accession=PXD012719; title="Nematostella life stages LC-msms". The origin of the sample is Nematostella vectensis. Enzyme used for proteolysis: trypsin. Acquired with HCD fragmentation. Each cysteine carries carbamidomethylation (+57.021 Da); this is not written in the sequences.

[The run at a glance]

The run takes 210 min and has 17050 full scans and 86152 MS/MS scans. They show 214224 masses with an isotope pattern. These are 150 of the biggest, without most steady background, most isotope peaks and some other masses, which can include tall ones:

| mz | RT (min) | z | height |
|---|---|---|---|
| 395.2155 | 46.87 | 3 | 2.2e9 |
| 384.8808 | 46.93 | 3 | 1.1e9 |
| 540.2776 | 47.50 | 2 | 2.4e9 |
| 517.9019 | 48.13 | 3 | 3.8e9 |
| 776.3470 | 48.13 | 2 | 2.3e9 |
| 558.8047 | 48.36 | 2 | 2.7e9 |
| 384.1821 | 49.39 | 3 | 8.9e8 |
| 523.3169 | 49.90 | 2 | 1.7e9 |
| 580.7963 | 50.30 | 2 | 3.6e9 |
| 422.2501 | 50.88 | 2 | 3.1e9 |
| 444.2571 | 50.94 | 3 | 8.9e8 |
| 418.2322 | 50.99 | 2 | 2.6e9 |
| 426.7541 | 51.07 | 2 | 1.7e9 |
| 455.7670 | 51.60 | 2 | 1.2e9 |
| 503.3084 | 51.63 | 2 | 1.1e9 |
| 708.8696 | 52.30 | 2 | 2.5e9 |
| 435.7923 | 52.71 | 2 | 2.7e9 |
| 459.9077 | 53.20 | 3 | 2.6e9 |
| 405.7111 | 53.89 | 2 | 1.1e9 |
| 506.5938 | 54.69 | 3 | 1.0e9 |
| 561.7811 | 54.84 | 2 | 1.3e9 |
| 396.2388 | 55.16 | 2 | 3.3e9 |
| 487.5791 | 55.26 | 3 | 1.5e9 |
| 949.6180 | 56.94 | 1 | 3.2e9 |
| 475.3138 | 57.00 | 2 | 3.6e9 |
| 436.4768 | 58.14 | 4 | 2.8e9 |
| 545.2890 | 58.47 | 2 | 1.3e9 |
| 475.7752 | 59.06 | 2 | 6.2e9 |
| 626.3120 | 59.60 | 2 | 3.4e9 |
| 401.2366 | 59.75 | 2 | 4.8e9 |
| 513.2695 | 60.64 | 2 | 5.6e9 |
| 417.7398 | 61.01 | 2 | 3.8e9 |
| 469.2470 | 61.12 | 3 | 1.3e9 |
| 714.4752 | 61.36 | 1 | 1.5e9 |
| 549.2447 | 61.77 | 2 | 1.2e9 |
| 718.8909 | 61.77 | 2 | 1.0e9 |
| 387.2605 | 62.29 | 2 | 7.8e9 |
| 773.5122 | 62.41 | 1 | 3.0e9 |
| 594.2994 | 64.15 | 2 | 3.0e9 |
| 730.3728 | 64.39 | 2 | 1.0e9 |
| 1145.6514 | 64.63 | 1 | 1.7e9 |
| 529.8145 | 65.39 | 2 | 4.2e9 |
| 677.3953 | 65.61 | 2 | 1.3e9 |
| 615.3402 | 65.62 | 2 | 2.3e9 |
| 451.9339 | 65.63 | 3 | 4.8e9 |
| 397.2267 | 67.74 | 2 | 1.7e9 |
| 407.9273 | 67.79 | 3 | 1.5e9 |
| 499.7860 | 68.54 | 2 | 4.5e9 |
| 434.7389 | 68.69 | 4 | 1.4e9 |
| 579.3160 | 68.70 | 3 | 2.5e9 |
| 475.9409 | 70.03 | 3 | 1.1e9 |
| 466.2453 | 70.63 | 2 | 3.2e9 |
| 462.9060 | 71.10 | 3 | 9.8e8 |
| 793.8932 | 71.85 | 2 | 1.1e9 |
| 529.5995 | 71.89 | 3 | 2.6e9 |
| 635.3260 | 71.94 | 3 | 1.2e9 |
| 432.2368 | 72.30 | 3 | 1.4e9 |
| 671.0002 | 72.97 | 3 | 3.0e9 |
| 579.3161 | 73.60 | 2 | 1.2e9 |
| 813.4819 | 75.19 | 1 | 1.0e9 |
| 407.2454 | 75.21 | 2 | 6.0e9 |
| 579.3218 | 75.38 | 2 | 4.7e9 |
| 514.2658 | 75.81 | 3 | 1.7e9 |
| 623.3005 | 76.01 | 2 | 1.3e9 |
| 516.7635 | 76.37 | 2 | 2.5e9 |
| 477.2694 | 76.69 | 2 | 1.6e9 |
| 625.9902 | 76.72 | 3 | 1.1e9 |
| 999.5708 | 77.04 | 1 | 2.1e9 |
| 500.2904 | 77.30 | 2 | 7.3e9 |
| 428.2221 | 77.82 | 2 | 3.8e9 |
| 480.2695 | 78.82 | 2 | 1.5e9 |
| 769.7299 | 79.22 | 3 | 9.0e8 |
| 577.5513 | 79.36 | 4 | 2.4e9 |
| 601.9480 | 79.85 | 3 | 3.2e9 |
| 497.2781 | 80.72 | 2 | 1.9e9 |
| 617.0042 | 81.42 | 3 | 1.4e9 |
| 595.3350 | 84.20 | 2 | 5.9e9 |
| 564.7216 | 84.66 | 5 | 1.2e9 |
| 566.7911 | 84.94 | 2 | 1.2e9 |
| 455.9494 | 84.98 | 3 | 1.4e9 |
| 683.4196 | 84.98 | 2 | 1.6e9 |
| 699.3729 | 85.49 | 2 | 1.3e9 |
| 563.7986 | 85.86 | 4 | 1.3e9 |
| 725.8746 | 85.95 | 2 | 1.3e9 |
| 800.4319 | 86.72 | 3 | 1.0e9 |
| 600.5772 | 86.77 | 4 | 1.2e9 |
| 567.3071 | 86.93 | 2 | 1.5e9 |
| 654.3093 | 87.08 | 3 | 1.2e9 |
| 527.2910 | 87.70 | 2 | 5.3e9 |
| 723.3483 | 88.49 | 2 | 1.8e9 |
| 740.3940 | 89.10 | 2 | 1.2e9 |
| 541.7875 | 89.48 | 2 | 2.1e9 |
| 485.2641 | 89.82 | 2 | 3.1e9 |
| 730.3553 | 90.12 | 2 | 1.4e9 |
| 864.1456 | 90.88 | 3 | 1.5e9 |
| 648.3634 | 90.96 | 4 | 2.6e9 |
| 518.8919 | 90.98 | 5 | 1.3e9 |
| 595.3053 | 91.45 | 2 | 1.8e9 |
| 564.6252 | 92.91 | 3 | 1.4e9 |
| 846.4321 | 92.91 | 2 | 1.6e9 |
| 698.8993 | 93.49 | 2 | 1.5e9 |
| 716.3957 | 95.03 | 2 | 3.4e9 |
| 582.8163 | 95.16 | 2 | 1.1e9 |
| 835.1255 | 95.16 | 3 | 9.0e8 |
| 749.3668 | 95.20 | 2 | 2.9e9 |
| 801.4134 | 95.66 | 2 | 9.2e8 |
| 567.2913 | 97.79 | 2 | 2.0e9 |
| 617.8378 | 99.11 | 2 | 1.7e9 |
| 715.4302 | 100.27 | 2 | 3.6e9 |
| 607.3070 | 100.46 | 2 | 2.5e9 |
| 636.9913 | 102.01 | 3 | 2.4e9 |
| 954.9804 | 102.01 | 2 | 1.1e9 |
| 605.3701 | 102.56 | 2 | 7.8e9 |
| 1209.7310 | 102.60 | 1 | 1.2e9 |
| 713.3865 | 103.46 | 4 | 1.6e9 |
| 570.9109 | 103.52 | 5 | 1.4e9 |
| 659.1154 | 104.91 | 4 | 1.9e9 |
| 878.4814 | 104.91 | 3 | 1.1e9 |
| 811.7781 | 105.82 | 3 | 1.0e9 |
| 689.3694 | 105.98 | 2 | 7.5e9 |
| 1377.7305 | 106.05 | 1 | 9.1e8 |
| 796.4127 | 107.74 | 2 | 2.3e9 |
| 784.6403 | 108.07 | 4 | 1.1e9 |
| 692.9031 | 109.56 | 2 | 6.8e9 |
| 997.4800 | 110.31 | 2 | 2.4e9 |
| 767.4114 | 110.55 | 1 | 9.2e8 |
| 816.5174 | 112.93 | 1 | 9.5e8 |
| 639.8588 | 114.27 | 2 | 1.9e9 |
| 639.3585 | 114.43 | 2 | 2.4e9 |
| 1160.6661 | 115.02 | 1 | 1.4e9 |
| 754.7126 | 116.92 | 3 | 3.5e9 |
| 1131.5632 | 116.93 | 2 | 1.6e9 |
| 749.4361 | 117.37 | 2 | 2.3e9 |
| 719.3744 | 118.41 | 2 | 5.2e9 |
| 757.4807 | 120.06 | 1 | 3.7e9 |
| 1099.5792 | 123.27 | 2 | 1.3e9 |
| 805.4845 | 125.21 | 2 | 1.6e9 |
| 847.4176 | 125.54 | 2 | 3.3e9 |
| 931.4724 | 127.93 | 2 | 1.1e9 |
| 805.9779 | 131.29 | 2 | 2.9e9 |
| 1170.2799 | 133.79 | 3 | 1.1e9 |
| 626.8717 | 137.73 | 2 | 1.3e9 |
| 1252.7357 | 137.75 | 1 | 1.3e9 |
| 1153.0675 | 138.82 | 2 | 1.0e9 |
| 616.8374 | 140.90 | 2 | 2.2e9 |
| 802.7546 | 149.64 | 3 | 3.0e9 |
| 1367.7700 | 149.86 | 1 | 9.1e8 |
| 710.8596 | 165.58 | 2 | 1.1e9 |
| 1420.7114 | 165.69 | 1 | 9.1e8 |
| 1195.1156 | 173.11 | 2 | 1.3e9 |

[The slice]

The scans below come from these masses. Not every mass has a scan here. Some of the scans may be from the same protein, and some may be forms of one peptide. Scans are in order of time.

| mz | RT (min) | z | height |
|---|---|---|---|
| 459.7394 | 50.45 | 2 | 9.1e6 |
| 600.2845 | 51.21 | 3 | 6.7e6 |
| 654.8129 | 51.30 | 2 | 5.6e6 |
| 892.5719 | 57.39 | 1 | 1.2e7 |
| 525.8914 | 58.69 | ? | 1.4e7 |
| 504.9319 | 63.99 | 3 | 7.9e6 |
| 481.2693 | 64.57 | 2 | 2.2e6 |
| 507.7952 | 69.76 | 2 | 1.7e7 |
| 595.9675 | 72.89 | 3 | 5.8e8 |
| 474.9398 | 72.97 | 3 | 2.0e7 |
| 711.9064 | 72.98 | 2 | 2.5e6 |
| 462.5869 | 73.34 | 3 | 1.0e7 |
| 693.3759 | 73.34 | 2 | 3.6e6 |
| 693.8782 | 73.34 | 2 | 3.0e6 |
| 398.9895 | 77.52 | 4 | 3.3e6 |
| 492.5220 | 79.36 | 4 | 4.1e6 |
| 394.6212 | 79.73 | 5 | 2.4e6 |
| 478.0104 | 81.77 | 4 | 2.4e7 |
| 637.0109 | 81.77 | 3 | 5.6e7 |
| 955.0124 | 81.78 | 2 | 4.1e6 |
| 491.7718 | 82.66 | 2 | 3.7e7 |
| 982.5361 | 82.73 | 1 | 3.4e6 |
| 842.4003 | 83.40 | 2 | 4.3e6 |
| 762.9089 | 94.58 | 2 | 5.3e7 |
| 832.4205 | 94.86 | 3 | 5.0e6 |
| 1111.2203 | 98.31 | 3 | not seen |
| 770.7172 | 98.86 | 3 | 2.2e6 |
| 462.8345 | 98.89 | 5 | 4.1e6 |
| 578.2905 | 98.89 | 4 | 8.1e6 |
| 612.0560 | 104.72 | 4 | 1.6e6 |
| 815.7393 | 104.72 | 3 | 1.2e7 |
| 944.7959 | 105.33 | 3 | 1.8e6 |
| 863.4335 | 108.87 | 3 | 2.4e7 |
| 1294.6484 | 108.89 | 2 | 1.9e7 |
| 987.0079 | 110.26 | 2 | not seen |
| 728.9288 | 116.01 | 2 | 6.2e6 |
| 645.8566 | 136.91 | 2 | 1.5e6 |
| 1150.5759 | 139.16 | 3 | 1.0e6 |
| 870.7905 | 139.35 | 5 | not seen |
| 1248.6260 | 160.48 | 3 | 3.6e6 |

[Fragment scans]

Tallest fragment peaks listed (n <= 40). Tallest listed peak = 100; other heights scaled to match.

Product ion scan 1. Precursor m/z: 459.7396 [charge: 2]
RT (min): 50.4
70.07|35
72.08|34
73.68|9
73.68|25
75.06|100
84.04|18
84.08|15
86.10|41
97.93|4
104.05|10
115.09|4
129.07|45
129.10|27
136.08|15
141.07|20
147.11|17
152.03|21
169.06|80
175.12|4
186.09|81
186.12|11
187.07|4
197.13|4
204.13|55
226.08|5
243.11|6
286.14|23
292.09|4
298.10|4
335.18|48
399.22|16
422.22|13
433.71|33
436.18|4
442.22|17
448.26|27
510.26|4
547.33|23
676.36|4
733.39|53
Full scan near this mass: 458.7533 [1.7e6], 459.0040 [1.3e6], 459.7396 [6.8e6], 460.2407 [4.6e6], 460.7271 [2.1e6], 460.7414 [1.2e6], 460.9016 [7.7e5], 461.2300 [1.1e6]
Peptide: GQGEVLMGK (99%)
Labelled peaks: y1 147.11, y2 204.13, y3 335.18, y4 448.26, y5 547.33, y6 676.36, y7 733.39, b2 186.09, b3 243.11, y1-H2O 129.10, y2-H2O 186.12, y8-H2O^2 422.22, b2-NH3 169.06, b3-NH3 226.08, GE internal 187.07, GEV internal 286.14, GEVL internal 399.22, immonium V 72.08, immonium E-H2O 84.04, immonium K-NH3 84.08, immonium L/I 86.10, immonium M 104.05

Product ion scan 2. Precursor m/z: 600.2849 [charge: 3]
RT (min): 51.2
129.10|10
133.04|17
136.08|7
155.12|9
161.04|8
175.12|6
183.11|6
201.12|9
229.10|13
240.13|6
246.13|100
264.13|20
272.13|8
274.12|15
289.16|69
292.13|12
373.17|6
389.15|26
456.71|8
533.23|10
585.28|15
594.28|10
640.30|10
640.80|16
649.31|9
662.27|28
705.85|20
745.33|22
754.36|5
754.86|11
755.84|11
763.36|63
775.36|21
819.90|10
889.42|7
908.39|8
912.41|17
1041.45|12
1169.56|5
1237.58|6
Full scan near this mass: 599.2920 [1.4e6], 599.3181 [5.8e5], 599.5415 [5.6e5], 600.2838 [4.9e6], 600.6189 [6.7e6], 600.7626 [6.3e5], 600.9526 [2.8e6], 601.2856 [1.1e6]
Peptide: [Carbamyl]-QICEILSHYSQSYK (35%)
Labelled peaks: y6 775.36, y7 912.41, y7^2 456.71, b9^2 594.28, b12^2 745.33, y1-H2O 129.10, immonium C(cam) 133.04, immonium Y 136.08

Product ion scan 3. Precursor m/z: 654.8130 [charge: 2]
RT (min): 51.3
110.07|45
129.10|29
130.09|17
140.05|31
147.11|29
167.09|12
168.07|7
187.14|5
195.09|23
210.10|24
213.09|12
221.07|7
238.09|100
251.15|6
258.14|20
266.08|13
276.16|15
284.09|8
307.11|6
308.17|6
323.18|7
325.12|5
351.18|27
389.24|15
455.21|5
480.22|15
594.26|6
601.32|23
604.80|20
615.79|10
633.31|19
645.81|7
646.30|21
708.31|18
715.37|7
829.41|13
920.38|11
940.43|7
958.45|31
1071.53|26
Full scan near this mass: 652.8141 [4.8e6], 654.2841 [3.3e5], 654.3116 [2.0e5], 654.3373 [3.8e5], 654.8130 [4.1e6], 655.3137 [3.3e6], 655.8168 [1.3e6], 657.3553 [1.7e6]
Peptide: [Carbamyl]-GHLENNPDLEK (90%)
Labelled peaks: y1 147.11, y2 276.16, y3 389.24, y5 601.32, y6 715.37, y7 829.41, y8 958.45, y9 1071.53, y10^2 604.80, b2 238.09, b3 351.18, b4 480.22, b5 594.26, b6 708.31, b8 920.38, y1-H2O 129.10, y1-NH3 130.09, y2-H2O 258.14, y8-H2O 940.43, a2 210.10, a3 323.18, parent-H2O^2 645.81, parent-NH3^2 646.30, PD internal 213.09, HL internal 251.15, PDLE internal 455.21, immonium H 110.07

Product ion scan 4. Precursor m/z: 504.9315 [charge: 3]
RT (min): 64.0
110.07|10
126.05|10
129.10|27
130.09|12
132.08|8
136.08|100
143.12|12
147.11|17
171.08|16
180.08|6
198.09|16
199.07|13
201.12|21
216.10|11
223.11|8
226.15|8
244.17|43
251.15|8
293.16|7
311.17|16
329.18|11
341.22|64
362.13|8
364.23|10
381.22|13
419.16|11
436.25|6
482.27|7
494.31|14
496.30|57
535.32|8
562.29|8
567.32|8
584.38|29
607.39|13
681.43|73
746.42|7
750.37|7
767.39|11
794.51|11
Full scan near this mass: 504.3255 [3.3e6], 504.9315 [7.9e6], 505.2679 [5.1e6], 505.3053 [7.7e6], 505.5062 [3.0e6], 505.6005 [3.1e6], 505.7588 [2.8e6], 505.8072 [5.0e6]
Peptide: ESYGLNNQILHPK (99%)
Labelled peaks: y1 147.11, y2 244.17, y3 381.22, y4 494.31, y5 607.39, y8^2 482.27, y10^2 567.32, y1-H2O 129.10, y1-NH3 130.09, y2-H2O 226.15, b2-H2O 199.07, b3-H2O 362.13, b4-H2O 419.16, ILH internal 364.23, immonium H 110.07, immonium Y 136.08

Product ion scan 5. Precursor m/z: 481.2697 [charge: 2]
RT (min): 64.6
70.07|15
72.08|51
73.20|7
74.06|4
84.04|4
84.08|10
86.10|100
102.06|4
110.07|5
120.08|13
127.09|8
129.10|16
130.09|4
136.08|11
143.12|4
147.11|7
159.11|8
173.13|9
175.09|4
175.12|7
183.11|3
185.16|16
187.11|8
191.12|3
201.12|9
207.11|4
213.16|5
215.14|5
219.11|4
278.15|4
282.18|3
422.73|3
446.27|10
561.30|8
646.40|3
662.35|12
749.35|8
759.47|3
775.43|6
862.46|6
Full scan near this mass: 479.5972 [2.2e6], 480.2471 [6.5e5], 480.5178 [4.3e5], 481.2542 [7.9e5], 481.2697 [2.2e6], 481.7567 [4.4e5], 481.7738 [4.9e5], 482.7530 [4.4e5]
Peptide: VSLTDASLR (99%)
Labelled peaks: y1 175.12, y4 446.27, y5 561.30, y6 662.35, y7 775.43, y8 862.46, b2 187.11, y8-H2O^2 422.73, b3-H2O 282.18, a2 159.11, SL-CO internal 173.13, SL-H2O internal 183.11, SL internal 201.12, LT internal 215.14, immonium V 72.08, immonium T 74.06, immonium L/I 86.10

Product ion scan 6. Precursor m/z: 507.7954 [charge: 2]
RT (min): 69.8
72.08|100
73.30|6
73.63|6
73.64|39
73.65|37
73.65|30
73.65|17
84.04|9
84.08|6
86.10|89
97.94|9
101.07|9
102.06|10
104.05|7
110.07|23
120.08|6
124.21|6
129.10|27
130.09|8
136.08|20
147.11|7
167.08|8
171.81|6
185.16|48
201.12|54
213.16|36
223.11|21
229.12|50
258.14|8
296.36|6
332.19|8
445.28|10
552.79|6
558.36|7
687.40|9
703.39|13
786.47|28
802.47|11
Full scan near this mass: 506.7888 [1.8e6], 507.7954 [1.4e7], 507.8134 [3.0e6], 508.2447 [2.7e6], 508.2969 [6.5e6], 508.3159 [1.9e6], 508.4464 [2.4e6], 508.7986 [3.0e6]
Peptide: VEVEILGQK (99%)
Labelled peaks: y1 147.11, y3 332.19, y4 445.28, y5 558.36, y6 687.40, y7 786.47, b2 229.12, y1-H2O 129.10, y1-NH3 130.09, y2-NH3 258.14, a2 201.12, immonium V 72.08, immonium E-H2O 84.04, immonium K-NH3 84.08, immonium L/I 86.10, immonium Q 101.07, immonium E 102.06

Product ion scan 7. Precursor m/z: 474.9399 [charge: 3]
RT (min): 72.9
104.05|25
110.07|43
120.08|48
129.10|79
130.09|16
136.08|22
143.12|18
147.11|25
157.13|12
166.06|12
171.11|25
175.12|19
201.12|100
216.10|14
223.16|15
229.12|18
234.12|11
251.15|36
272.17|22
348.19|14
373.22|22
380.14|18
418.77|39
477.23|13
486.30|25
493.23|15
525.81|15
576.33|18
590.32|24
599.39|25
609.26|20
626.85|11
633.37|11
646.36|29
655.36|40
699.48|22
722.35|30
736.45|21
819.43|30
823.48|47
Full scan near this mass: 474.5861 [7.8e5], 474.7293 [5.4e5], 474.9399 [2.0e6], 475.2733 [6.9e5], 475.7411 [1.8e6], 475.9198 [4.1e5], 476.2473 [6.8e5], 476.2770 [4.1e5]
Peptide: IGTTNISHLLTPR (99%)
Labelled peaks: y1 175.12, y2 272.17, y3 373.22, y4 486.30, y5 599.39, y6 736.45, y7 823.48, y11^2 626.85, y12^2 655.36, b2 171.11, b10^2 525.81, y12-H2O^2 646.36, a2 143.12, immonium H 110.07

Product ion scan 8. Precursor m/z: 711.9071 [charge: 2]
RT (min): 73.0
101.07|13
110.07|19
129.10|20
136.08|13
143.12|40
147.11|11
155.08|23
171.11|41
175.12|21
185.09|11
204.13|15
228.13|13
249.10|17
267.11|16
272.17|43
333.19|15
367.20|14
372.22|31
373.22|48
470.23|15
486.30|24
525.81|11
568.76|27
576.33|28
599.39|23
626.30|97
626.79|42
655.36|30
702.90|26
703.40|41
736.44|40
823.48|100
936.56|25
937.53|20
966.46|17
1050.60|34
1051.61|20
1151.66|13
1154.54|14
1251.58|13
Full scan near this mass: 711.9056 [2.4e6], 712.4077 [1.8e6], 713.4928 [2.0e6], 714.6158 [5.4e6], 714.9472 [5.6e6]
Same neutral mass as scan 7, in a different charge state and at about the same time. The peaks in common include that scan's y1, y2, y3, y4, y5, y6, y7 and y12^2.
Peptide: IGTTNISHLLTPR (99%)
Labelled peaks: y1 175.12, y2 272.17, y3 373.22, y4 486.30, y5 599.39, y6 736.44, y7 823.48, y8 936.56, y12^2 655.36, b2 171.11, b10 1050.60, b10^2 525.81, b11 1151.66, b11^2 576.33, b5-NH3 470.23, a2 143.12, parent-H2O^2 702.90, parent-NH3^2 703.40, NI internal 228.13, immonium H 110.07

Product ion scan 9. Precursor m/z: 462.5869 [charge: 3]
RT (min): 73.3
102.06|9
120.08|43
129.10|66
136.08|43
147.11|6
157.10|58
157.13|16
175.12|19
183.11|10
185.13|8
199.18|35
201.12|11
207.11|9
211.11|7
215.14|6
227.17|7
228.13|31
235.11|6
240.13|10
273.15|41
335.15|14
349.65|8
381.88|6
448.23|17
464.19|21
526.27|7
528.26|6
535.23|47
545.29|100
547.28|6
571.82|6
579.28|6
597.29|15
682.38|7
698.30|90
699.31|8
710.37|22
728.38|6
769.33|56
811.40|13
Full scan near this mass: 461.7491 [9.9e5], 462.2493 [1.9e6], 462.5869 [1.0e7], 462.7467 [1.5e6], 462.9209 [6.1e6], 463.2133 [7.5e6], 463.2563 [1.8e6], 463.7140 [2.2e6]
Peptide: EVEKELLPCLR (90%)
Labelled peaks: y1 175.12, y3 448.23, y4 545.29, y4^2 273.15, b6 728.38, y4-NH3 528.26, b2-H2O 211.11, b5-H2O 597.29, b6-H2O 710.37, a1 102.06, a2 201.12

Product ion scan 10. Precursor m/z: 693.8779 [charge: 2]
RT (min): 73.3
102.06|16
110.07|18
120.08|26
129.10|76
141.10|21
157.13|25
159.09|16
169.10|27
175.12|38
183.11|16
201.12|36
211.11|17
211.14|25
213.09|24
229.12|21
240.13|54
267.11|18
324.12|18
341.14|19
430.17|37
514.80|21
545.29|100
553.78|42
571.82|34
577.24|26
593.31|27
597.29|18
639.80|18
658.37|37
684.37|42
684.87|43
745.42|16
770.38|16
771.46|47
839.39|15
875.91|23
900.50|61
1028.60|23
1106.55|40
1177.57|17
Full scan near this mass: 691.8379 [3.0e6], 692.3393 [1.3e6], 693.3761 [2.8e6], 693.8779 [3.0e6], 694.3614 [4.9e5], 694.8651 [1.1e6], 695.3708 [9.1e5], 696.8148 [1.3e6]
Peptide: EVEKELLPCLR isolated at M+1 (99%)
Labelled peaks: y1 175.12, y4 545.29, y5 658.37, y6 771.46, y7 900.50, y8 1028.60, y8^2 514.80, b2 229.12, b2-H2O 211.11, b5-H2O 597.29, a1 102.06, a2 201.12, parent-H2O^2 684.37, LP internal 211.14, parent-H2O^2 isotope 684.87

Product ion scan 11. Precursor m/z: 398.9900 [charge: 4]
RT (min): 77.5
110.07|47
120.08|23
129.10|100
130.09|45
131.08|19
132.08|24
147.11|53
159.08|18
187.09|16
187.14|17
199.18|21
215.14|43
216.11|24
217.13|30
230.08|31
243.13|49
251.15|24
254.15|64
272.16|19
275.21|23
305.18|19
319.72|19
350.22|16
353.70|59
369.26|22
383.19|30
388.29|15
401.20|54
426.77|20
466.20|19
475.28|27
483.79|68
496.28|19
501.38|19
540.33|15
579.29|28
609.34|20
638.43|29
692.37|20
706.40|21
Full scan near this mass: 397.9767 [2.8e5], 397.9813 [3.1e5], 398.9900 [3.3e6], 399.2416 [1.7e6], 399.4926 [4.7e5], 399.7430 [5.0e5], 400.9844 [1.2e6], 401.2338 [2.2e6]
Peptide: GTIEIINDVHLIKK (99%)
Labelled peaks: y1 147.11, y2 275.21, y3 388.29, y4 501.38, y5 638.43, y5^2 319.72, y6^2 369.26, y7^2 426.77, y8^2 483.79, y9^2 540.33, b2 159.08, b3 272.16, b4 401.20, y1-H2O 129.10, y1-NH3 130.09, y8-NH3^2 475.28, b3-H2O 254.15, b4-H2O 383.19, b5-H2O 496.28, a2 131.08, TI-CO internal 187.14, TI internal 215.14, ND internal 230.08, IE internal 243.13, HL internal 251.15, VHL internal 350.22, NDVH internal 466.20, immonium H 110.07

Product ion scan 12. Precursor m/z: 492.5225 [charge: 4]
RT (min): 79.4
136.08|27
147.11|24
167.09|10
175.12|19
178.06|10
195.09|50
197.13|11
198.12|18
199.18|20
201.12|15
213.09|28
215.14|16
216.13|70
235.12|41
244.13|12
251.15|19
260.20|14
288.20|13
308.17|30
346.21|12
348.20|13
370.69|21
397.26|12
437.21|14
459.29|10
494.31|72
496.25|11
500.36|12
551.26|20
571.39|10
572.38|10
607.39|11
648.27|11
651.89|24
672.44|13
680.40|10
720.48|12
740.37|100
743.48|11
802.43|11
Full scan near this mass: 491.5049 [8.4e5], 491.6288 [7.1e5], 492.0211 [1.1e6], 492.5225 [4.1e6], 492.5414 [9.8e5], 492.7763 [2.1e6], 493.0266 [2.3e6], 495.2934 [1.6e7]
Peptide: GHLENNPDLEKLLPHIK (99%)
Labelled peaks: y1 147.11, y2 260.20, y3 397.26, y4 494.31, y5 607.39, y6 720.48, y11^2 651.89, b2 195.09, b3 308.17, b4 437.21, b5 551.26, b6-NH3 648.27, a2 167.09, LPH internal 348.20

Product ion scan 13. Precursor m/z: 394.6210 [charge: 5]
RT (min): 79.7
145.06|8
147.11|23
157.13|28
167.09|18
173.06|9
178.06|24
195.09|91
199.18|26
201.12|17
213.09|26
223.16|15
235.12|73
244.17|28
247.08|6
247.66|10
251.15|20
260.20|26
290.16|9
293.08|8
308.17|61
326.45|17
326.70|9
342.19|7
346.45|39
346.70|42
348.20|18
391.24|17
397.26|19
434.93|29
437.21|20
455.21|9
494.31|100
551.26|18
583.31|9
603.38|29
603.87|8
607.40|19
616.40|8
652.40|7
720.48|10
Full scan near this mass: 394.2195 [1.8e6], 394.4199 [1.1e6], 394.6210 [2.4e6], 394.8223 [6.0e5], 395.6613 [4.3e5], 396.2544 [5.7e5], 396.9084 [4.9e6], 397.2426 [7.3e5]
Peptide: GHLENNPDLEKLLPHIK isolated at M+2 (98%)
Labelled peaks: y1 147.11, y2 260.20, y3 397.26, y4 494.31, y4^2 247.66, y5 607.40, y6 720.48, y11^3 434.93, b2 195.09, b3 308.17, b4 437.21, b5 551.26, b3-H2O 290.16, a2 167.09, PD internal 213.09, HL-CO internal 223.16, PH internal 235.12, HL internal 251.15, LPH internal 348.20, PDLE internal 455.21, PDLEK internal 583.31

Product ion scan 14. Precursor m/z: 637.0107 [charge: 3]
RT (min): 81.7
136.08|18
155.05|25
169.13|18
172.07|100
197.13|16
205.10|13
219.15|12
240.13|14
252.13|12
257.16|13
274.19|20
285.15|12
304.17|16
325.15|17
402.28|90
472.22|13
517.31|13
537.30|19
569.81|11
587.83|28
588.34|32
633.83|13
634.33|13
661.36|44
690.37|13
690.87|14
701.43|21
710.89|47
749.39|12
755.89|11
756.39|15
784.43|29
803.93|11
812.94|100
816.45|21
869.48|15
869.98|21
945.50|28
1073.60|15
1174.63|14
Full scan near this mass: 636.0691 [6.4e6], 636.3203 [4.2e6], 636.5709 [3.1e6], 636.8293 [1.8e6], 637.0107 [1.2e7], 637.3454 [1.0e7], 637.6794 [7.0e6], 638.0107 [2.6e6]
Peptide: GNIGFVFTKEDLADVRK (99%)
Labelled peaks: y3 402.28, y4 517.31, y5 588.34, y6 701.43, y7 816.45, y8 945.50, y9 1073.60, y9^2 537.30, y10 1174.63, y10^2 587.83, y11^2 661.36, y12^2 710.89, y13^2 784.43, y14^2 812.94, y15^2 869.48, b2 172.07, b3 285.15, y14-H2O^2 803.93, b2-NH3 155.05, b4-NH3 325.15, b5-NH3 472.22, a3 257.16, GF internal 205.10, GFV internal 304.17, y15^2 isotope 869.98

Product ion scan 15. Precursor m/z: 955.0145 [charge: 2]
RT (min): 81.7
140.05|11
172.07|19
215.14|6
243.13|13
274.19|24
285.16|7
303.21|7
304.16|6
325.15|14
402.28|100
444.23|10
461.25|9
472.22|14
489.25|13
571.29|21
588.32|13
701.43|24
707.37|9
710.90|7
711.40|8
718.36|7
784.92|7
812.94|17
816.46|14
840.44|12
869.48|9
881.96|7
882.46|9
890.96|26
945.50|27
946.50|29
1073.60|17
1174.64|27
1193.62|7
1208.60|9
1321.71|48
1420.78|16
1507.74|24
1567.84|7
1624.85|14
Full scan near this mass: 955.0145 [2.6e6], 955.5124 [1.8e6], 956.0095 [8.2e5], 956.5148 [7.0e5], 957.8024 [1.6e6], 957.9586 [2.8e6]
Same neutral mass as scan 14, at another charge and at about the same time. Shared peaks include that scan's y6, y7, y8, y9, y10, y12^2, y14^2 and y15^2.
Peptide: GNIGFVFTKEDLADVRK (99%)
Labelled peaks: y2 303.21, y3 402.28, y6 701.43, y7 816.46, y8 945.50, y9 1073.60, y10 1174.64, y11 1321.71, y12 1420.78, y12^2 710.90, y13 1567.84, y14^2 812.94, y15^2 869.48, b2 172.07, b3 285.16, b5 489.25, b6 588.32, b11 1208.60, b14 1507.74, b16^2 881.96, b4-NH3 325.15, b5-NH3 472.22, b6-NH3 571.29, b7-NH3 718.36, a5 461.25, parent-NH3^2 946.50, GFV internal 304.16, y12^2 isotope 711.40, b16^2 isotope 882.46

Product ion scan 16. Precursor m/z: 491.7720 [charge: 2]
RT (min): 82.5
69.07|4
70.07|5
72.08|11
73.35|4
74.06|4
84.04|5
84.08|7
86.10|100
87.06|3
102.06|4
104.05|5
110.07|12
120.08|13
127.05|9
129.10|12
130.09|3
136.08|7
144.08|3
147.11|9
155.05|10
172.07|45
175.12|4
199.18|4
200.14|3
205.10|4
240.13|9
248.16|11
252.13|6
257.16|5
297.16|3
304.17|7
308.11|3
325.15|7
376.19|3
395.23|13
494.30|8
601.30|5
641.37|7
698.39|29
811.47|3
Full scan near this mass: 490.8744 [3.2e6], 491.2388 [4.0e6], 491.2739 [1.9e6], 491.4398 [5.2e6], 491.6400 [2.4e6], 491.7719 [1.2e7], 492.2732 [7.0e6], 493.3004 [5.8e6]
Against scan 14, the neutral mass is about 926.48 Da lighter. Shared peaks include scan 14's b2. Shifted by that mass: scan 14's y9 to 147.11 (y1 here), y10 to 248.16 (y2 here).
Peptide: GNIGFVFTK (99%)
Labelled peaks: y1 147.11, y2 248.16, y3 395.23, y4 494.30, y5 641.37, y6 698.39, y7 811.47, b2 172.07, y1-H2O 129.10, y1-NH3 130.09, b2-NH3 155.05, b4-NH3 325.15, a2 144.08, a3 257.16, GF internal 205.10, GFV internal 304.17, immonium V 72.08, immonium T 74.06, immonium K-NH3 84.08, immonium L/I 86.10, immonium N 87.06, immonium F 120.08

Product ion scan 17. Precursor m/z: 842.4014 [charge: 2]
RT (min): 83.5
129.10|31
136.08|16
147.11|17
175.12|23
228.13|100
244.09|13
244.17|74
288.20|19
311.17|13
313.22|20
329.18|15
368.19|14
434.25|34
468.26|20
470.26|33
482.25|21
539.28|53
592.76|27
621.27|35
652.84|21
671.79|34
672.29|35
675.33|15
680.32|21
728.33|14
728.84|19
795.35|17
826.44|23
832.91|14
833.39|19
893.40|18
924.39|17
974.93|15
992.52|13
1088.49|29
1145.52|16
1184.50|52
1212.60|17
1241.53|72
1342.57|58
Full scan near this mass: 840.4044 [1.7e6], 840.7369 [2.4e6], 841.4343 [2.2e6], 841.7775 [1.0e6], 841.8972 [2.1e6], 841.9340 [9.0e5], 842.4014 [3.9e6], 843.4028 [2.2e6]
Peptide: GGLLTGPYEDMDKMR isolated at M+1 (99%)
Labelled peaks: y1 175.12, y3 434.25, y5 680.32, y6 795.35, y7 924.39, y9 1184.50, y9^2 592.76, y10 1241.53, y10^2 621.27, y11 1342.57, y11^2 671.79, y12^2 728.33, b3 228.13, parent-NH3^2 833.39, immonium Y 136.08, y11^2 isotope 672.29, y12^2 isotope 728.84

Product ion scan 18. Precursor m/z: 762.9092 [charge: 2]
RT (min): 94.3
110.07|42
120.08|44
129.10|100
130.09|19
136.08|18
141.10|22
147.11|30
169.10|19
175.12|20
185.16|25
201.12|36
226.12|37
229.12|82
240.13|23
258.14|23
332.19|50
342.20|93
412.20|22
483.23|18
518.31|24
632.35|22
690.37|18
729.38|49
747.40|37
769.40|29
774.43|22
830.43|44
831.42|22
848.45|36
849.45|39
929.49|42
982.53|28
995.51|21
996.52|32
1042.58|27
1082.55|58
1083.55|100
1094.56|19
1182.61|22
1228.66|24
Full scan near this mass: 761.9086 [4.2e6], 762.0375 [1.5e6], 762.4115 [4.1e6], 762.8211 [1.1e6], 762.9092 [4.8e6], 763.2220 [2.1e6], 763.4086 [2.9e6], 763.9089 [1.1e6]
Peptide: APQWLVTPDEIQK (99%)
Labelled peaks: y1 147.11, y6 729.38, y7 830.43, y8 929.49, y9 1042.58, y10 1228.66, b2 169.10, b4 483.23, y1-H2O 129.10, y1-NH3 130.09, y2-NH3 258.14, a2 141.10, PQW internal 412.20

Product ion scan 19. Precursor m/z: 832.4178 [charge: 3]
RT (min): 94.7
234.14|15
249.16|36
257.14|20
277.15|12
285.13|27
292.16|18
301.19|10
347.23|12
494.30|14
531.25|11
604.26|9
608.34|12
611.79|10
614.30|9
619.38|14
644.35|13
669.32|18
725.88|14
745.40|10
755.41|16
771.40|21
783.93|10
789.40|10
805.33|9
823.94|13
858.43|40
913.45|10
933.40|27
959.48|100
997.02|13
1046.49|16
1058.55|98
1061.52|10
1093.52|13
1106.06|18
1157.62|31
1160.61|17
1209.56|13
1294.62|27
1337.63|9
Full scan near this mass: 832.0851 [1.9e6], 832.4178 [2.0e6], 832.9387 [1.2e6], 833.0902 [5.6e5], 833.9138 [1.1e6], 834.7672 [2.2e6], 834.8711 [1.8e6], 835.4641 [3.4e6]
Peptide: HFAFPAIEHGDISISQTPVICR (90%)
Labelled peaks: y5 644.35, y6 745.40, y10 1160.61, y18^2 997.02, y20^2 1106.06, b2 285.13, b8 913.45, b11^2 611.79, a2 257.14

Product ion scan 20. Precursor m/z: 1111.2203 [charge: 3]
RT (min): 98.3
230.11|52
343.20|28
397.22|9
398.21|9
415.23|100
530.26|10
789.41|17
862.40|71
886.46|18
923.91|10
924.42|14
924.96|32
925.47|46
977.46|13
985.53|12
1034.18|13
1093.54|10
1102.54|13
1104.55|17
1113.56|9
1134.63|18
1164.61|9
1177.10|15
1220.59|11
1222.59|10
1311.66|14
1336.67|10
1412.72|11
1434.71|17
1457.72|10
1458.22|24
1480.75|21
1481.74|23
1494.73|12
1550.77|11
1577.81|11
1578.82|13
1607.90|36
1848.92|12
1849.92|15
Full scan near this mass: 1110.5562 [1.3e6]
Peptide: TQLYDEN[Deamidated]IKDFLPSSPGIGMHVEVKDPNGK isolated at M+2 (60%); alternatively TQLYDENIKDFLPSSPGIGMHVEVKDPNGK isolated at M+3 (30%)
Labelled peaks (best match): y4 415.23, y5 530.26, y8 886.46, y9 985.53, y14 1480.75, y15 1577.81, y15^2 789.41, y18 1848.92, y18^2 924.96, y26^2 1412.72, y28^2 1550.77, y28^3 1034.18, b2 230.11, b3 343.20, b12 1481.74, b16 1849.92, b22^2 1222.59, b24^2 1336.67, b26^2 1458.22, y4-H2O 397.22, y4-NH3 398.21, parent-H2O^3 1104.55, y18^2 isotope 925.47, y15 isotope 1578.82

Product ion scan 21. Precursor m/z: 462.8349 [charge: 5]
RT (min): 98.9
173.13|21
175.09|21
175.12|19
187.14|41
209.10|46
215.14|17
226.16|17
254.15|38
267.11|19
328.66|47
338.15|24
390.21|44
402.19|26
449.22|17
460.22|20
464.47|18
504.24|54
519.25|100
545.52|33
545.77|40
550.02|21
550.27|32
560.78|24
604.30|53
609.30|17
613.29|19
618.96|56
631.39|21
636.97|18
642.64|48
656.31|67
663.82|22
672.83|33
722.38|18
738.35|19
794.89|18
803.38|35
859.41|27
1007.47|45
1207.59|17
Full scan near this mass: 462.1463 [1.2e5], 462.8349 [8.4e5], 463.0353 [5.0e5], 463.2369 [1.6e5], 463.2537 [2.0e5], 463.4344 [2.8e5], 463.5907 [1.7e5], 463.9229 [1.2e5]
Peptide: LGTIAHEIMHSLGFFHEQSR (99%)
Labelled peaks: y1 175.12, y3 390.21, y4 519.25, y5 656.31, y5^2 328.66, y6 803.38, y6^2 402.19, y8 1007.47, y8^2 504.24, y9^2 560.78, y10 1207.59, y10^2 604.30, y11^2 672.83, y12^2 738.35, y13^2 794.89, y14^2 859.41, y15^3 618.96, y16^3 642.64, b7 722.38, y11-H2O^2 663.82, b3-H2O 254.15, TI-CO internal 187.14, AH internal 209.10, TI internal 215.14, HE internal 267.11, AHE internal 338.15

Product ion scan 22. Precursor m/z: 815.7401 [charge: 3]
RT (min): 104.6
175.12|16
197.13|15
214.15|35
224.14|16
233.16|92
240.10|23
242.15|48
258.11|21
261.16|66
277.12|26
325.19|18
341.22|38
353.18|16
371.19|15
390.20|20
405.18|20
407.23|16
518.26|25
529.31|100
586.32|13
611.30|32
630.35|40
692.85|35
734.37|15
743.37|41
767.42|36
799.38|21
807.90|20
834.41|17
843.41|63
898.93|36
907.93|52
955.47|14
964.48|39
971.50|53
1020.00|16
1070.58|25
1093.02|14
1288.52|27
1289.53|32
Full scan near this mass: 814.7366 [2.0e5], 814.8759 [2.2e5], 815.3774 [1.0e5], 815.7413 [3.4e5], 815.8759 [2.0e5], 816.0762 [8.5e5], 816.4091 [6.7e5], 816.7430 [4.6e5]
Peptide: LFEQLEAETGQEVGFHTPGSLR (99%)
Labelled peaks: y1 175.12, y5 529.31, y6 630.35, y7 767.42, y9 971.50, y10 1070.58, y13^2 692.85, y14^2 743.37, y15^2 807.90, y16^2 843.41, y17^2 907.93, y18^2 964.48, y20^2 1093.02, b2 261.16, b3 390.20, b4 518.26, y14-H2O^2 734.37, y15-NH3^2 799.38, y16-H2O^2 834.41, y17-H2O^2 898.93, y18-H2O^2 955.47, y19-NH3^2 1020.00, a2 233.16, QL-CO internal 214.15, EQ-H2O internal 240.10, QL internal 242.15, EQ internal 258.11, FE internal 277.12, EQL-H2O internal 353.18, EQL internal 371.19, FEQ internal 405.18

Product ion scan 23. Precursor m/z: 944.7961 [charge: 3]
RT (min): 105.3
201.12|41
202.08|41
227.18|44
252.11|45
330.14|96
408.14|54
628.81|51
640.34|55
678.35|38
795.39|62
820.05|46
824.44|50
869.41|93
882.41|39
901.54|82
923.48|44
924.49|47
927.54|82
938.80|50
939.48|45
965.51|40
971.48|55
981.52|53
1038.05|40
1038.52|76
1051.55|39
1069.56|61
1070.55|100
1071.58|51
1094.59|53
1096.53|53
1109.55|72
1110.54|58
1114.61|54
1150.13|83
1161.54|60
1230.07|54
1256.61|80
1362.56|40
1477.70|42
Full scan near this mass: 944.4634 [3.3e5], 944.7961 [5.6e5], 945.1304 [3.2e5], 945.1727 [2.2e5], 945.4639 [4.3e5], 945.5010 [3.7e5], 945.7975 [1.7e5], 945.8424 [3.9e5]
Peptide: LLFHETQTVYEDVFADKTFEEAAK isolated at M+1 (80%); alternatively LLFHETQ[Deamidated]TVYEDVFADKTFEEAAK (5%)
Labelled peaks (best match): y7 795.39, y8 923.48, y9 1038.52, y10 1109.55, y11 1256.61, y11^2 628.81, y12^2 678.35, y19^2 1096.53, y21^3 820.05, b2 227.18, b5 640.34, b9 1069.56, y2-NH3 201.12, b9-H2O 1051.55, parent-NH3^3 938.80, YED internal 408.14

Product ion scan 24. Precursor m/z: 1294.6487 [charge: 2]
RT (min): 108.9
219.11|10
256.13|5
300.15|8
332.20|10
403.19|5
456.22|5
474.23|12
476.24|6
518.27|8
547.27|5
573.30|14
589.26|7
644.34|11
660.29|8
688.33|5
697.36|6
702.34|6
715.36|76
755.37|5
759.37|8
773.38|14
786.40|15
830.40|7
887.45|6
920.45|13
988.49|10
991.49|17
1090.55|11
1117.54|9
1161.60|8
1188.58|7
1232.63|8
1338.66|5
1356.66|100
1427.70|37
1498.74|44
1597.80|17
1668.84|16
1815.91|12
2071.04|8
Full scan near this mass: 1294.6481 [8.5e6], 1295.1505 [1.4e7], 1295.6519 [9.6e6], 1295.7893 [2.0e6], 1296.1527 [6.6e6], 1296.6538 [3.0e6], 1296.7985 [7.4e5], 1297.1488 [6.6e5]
Peptide: AFLADPSAFAVAAPAAETTAPAAAEEK (99%)
Labelled peaks: y4 476.24, y5 547.27, y7 715.36, y8 786.40, y9 887.45, y10 988.49, y11 1117.54, y12 1188.58, y14 1356.66, y15 1427.70, y16 1498.74, y17 1597.80, y18 1668.84, y19 1815.91, y22 2071.04, b2 219.11, b3 332.20, b5 518.27, b7 702.34, b8 773.38, b9 920.45, b10 991.49, b11 1090.55, b12 1161.60, b13 1232.63, y7-H2O 697.36, y14-H2O 1338.66, b8-H2O 755.37, PSA internal 256.13, LAD internal 300.15, PSAFA internal 474.23, PSAFAV internal 573.30

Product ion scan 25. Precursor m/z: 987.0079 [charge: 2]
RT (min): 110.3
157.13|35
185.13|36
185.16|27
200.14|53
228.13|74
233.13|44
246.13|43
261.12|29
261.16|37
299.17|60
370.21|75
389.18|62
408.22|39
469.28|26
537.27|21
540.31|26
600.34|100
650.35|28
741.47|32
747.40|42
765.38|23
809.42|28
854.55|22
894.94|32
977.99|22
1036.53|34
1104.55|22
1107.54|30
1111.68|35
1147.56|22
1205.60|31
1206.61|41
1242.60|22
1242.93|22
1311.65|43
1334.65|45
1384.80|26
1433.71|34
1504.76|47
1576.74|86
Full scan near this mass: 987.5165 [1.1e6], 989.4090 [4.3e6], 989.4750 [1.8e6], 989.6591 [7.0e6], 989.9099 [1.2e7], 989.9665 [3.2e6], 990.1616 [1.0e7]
Peptide: NIAAVAVETDIEFPQVEK (90%)
Labelled peaks: y5 600.34, y6 747.40, y9 1104.55, y10 1205.60, y11 1334.65, y12 1433.71, y13 1504.76, b2 228.13, b3 299.17, b4 370.21, b5 469.28, b6 540.31, a2 200.14, IA-CO internal 157.13, IA internal 185.13, y10 isotope 1206.61

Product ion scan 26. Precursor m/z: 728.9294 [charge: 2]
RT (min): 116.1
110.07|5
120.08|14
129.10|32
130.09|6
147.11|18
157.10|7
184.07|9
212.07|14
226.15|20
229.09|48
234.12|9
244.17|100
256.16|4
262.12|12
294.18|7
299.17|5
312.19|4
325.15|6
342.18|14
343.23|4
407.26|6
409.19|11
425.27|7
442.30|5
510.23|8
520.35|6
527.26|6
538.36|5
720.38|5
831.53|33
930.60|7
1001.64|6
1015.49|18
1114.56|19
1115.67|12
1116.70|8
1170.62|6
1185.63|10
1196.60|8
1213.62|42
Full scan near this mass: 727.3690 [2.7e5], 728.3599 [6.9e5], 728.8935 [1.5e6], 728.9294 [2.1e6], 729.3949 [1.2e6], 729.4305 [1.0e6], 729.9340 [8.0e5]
Peptide: NNINAVPTLLLFK (99%)
Labelled peaks: y1 147.11, y2 294.18, y3 407.26, y4 520.35, y7 831.53, y8 930.60, y9 1001.64, b2 229.09, b3 342.18, b5 527.26, y1-H2O 129.10, y1-NH3 130.09, b2-NH3 212.07, b3-NH3 325.15, b5-NH3 510.23, INA internal 299.17, PTL internal 312.19, PTLL internal 425.27, PTLLL internal 538.36, immonium F 120.08

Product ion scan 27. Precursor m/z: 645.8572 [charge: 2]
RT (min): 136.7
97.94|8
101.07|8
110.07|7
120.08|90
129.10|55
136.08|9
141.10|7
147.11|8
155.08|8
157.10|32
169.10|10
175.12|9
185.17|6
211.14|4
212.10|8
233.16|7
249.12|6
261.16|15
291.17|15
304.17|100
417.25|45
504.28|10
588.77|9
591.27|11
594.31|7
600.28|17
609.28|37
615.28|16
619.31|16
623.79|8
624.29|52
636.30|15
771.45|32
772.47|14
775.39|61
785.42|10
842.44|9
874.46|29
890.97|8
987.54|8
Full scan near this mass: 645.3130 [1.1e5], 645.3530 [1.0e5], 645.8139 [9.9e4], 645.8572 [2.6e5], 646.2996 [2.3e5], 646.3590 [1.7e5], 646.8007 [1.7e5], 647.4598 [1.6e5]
Peptide: [Carbamyl]-LFLVGVDNVGSK (90%)
Labelled peaks: y1 147.11, y3 291.17, y5 504.28, y6 619.31, y8 775.39, y9 874.46, y10 987.54, b1 157.10, b2 304.17, b3 417.25, a1 129.10, FL-CO internal 233.16, FL internal 261.16, immonium F 120.08

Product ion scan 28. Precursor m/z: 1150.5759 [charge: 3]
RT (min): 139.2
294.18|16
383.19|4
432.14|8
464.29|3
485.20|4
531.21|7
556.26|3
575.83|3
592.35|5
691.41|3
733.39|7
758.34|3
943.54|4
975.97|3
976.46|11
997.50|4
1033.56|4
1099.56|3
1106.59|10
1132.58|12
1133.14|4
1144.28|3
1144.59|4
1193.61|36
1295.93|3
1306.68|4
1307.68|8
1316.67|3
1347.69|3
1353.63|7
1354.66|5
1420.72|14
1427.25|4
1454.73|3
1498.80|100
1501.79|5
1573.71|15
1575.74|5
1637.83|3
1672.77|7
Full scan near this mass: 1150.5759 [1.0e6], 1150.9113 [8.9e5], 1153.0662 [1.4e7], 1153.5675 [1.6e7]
Peptide: unidentified

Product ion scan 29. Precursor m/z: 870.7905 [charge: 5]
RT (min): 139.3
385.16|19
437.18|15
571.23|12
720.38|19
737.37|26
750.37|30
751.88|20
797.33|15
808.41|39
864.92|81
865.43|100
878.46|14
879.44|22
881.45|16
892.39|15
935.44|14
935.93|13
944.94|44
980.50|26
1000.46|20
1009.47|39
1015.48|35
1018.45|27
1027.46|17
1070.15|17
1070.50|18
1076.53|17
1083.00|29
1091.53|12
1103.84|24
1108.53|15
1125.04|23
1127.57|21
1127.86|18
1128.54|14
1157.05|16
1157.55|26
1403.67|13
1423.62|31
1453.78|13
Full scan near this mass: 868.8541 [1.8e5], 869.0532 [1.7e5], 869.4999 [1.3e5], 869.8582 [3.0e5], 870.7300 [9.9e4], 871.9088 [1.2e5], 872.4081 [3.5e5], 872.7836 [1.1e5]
Peptide: QICWVDFCIFHFIDGNMFECPEVFEKENTEHLEK isolated at M+2 (30%); alternatively Q[Deamidated]ICWVDFCIFHFIDGNMFECPEVFEKENTEHLEK isolated at M+1 (15%); alternatively QICWVDFCIFHFIDGN[Deamidated]MFECPEVFEKENTEHLEK isolated at M+1 (15%)
Labelled peaks (best match): y9 1127.57, y11 1403.67, y12^2 751.88, y14^2 864.92, y15^2 944.94, y16^2 1009.47, y17^2 1083.00, b22^2 1423.62, y15-H2O^2 935.93, y16-H2O^2 1000.46, b3-NH3 385.16, b4-NH3 571.23, b16-NH3^2 1018.45, y14^2 isotope 865.43

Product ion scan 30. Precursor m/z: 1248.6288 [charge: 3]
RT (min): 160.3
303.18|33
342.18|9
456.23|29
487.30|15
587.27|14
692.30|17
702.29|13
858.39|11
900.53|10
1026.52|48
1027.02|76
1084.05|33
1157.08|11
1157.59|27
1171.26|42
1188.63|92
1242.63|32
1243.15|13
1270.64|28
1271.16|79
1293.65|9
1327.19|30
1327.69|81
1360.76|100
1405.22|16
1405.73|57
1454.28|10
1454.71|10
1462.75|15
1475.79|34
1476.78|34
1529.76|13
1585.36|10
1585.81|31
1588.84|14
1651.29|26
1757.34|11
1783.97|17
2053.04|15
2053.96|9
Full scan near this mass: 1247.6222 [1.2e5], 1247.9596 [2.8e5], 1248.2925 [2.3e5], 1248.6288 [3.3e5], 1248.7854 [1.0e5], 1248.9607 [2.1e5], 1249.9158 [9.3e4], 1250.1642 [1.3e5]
Peptide: MVPIMNMDGVLGGLFNPGDGHIDPYSLTQALAIGAR isolated at M+3 (40%); alternatively MVPIMNMDGVLGGLFN[Deamidated]PGDGHIDPYSLTQALAIGAR isolated at M+2 (30%); alternatively MVPIMN[Deamidated]MDGVLGGLFNPGDGHIDPYSLTQALAIGAR isolated at M+2 (20%)
Labelled peaks (best match): y3 303.18, y5 487.30, y9 900.53, y13 1360.76, y14 1475.79, y15 1588.84, y20^2 1026.52, y22^2 1157.08, y25^2 1270.64, y26^2 1327.19, y28^2 1405.22, y29^2 1462.75, PIM internal 342.18, PIMN internal 456.23, PIMNM internal 587.27, PIMNMD internal 702.29, y20^2 isotope 1027.02, y22^2 isotope 1157.59, y26^2 isotope 1327.69

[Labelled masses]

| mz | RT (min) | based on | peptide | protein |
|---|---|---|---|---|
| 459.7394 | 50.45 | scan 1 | GQGEVLMGK | 60S acidic ribosomal protein P0 (A7SQ36) |
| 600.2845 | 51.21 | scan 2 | [Carbamyl]-QICEILSHYSQSYK (only a guess) | Thioredoxin domain-containing protein (A7RQK5), if the peptide is right |
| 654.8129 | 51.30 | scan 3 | [Carbamyl]-GHLENNPDLEK | 60S acidic ribosomal protein P0 (A7SQ36) |
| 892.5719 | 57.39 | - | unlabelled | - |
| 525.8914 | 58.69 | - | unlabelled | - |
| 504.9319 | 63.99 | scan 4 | ESYGLNNQILHPK | Dimethylglycine dehydrogenase, mitochondrial (A7S7H8) |
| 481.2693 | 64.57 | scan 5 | VSLTDASLR | NADP-dependent oxidoreductase domain-containing protein (A7S4K0) |
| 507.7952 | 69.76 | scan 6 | VEVEILGQK | Dimethylglycine dehydrogenase, mitochondrial (A7S7H8) |
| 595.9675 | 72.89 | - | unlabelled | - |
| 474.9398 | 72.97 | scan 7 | IGTTNISHLLTPR | Dimethylglycine dehydrogenase, mitochondrial (A7S7H8) |
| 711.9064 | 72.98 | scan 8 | IGTTNISHLLTPR | Dimethylglycine dehydrogenase, mitochondrial (A7S7H8) |
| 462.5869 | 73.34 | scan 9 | EVEKELLPCLR | NADP-dependent oxidoreductase domain-containing protein (A7S4K0) |
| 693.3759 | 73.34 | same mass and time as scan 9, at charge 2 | EVEKELLPCLR | NADP-dependent oxidoreductase domain-containing protein (A7S4K0) |
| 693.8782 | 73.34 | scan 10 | EVEKELLPCLR isolated at M+1 | NADP-dependent oxidoreductase domain-containing protein (A7S4K0) |
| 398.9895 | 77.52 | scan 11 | GTIEIINDVHLIKK | 60S acidic ribosomal protein P0 (A7SQ36) |
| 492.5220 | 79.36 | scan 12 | GHLENNPDLEKLLPHIK | 60S acidic ribosomal protein P0 (A7SQ36) |
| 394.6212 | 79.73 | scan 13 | GHLENNPDLEKLLPHIK isolated at M+2 | 60S acidic ribosomal protein P0 (A7SQ36) |
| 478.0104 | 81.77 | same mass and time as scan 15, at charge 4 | GNIGFVFTKEDLADVRK | 60S acidic ribosomal protein P0 (A7SQ36) |
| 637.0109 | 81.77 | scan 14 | GNIGFVFTKEDLADVRK | 60S acidic ribosomal protein P0 (A7SQ36) |
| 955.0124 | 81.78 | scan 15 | GNIGFVFTKEDLADVRK | 60S acidic ribosomal protein P0 (A7SQ36) |
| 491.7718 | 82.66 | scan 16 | GNIGFVFTK | 60S acidic ribosomal protein P0 (A7SQ36) |
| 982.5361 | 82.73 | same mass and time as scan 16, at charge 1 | GNIGFVFTK | 60S acidic ribosomal protein P0 (A7SQ36) |
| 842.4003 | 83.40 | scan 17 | GGLLTGPYEDMDKMR isolated at M+1 | Dimethylglycine dehydrogenase, mitochondrial (A7S7H8) |
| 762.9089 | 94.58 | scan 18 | APQWLVTPDEIQK | Dimethylglycine dehydrogenase, mitochondrial (A7S7H8) |
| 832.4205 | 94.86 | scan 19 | HFAFPAIEHGDISISQTPVICR | Glutathione transferase (A7SC12) |
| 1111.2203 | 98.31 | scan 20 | TQLYDEN[Deamidated]IKDFLPSSPGIGMHVEVKDPNGK isolated at M+2 (uncertain) | GOLD domain-containing protein (A7SK51) |
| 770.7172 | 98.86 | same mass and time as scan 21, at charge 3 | LGTIAHEIMHSLGFFHEQSR | Metalloendopeptidase (A7S9I8) |
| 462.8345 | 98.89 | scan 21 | LGTIAHEIMHSLGFFHEQSR | Metalloendopeptidase (A7S9I8) |
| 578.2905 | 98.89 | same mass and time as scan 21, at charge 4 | LGTIAHEIMHSLGFFHEQSR | Metalloendopeptidase (A7S9I8) |
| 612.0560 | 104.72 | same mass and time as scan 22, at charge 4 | LFEQLEAETGQEVGFHTPGSLR | Dimethylglycine dehydrogenase, mitochondrial (A7S7H8) |
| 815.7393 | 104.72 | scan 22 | LFEQLEAETGQEVGFHTPGSLR | Dimethylglycine dehydrogenase, mitochondrial (A7S7H8) |
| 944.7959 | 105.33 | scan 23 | LLFHETQTVYEDVFADKTFEEAAK isolated at M+1 (uncertain) | Glutathione transferase (A7SC12) |
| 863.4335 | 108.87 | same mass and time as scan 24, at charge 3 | AFLADPSAFAVAAPAAETTAPAAAEEK | 60S acidic ribosomal protein P0 (A7SQ36) |
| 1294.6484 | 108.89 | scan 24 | AFLADPSAFAVAAPAAETTAPAAAEEK | 60S acidic ribosomal protein P0 (A7SQ36) |
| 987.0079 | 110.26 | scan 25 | NIAAVAVETDIEFPQVEK | 60S acidic ribosomal protein P0 (A7SQ36) |
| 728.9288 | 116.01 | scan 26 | NNINAVPTLLLFK | Thioredoxin domain-containing protein (A7RQK5) |
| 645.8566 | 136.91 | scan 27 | [Carbamyl]-LFLVGVDNVGSK | 60S acidic ribosomal protein P0 (A7SQ36) |
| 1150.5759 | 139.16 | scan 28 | unlabelled | - |
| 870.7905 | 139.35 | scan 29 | QICWVDFCIFHFIDGNMFECPEVFEKENTEHLEK isolated at M+2 (only a guess) | Glutathione transferase (A7SC12), if the peptide is right |
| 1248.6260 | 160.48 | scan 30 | MVPIMNMDGVLGGLFNPGDGHIDPYSLTQALAIGAR isolated at M+3 (uncertain) | Dimethylglycine dehydrogenase, mitochondrial (A7S7H8) |

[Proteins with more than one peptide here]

- Scans 1, 3, 11, 12, 13, 14, 15, 16, 24, 25 and 27: 9 peptides of 60S acidic ribosomal protein P0 (NEMVEDRAFT_v1g237425, A7SQ36). These scans cover residues 27-38, 49-57, 67-100, 150-163, 247-264 and 267-293 of its 313 residues.
- Scans 4, 6, 7, 8, 17, 18, 22 and 30: 7 peptides of Dimethylglycine dehydrogenase, mitochondrial (NEMVEDRAFT_v1g243380, A7S7H8). These scans cover residues 118-139, 162-210, 308-322, 449-461, 564-576 and 831-839 of its 873 residues.
- Scans 5, 9 and 10: 2 peptides of NADP-dependent oxidoreductase domain-containing protein (NEMVEDRAFT_v1g166341, A7S4K0). These scans cover residues 170-180 and 254-262 of its 324 residues.
- Scans 19 and 23: 2 peptides of Glutathione transferase (NEMVEDRAFT_v1g188039, A7SC12). These scans cover residues 24-47 and 56-77 of its 235 residues. Scan 29 may belong here too.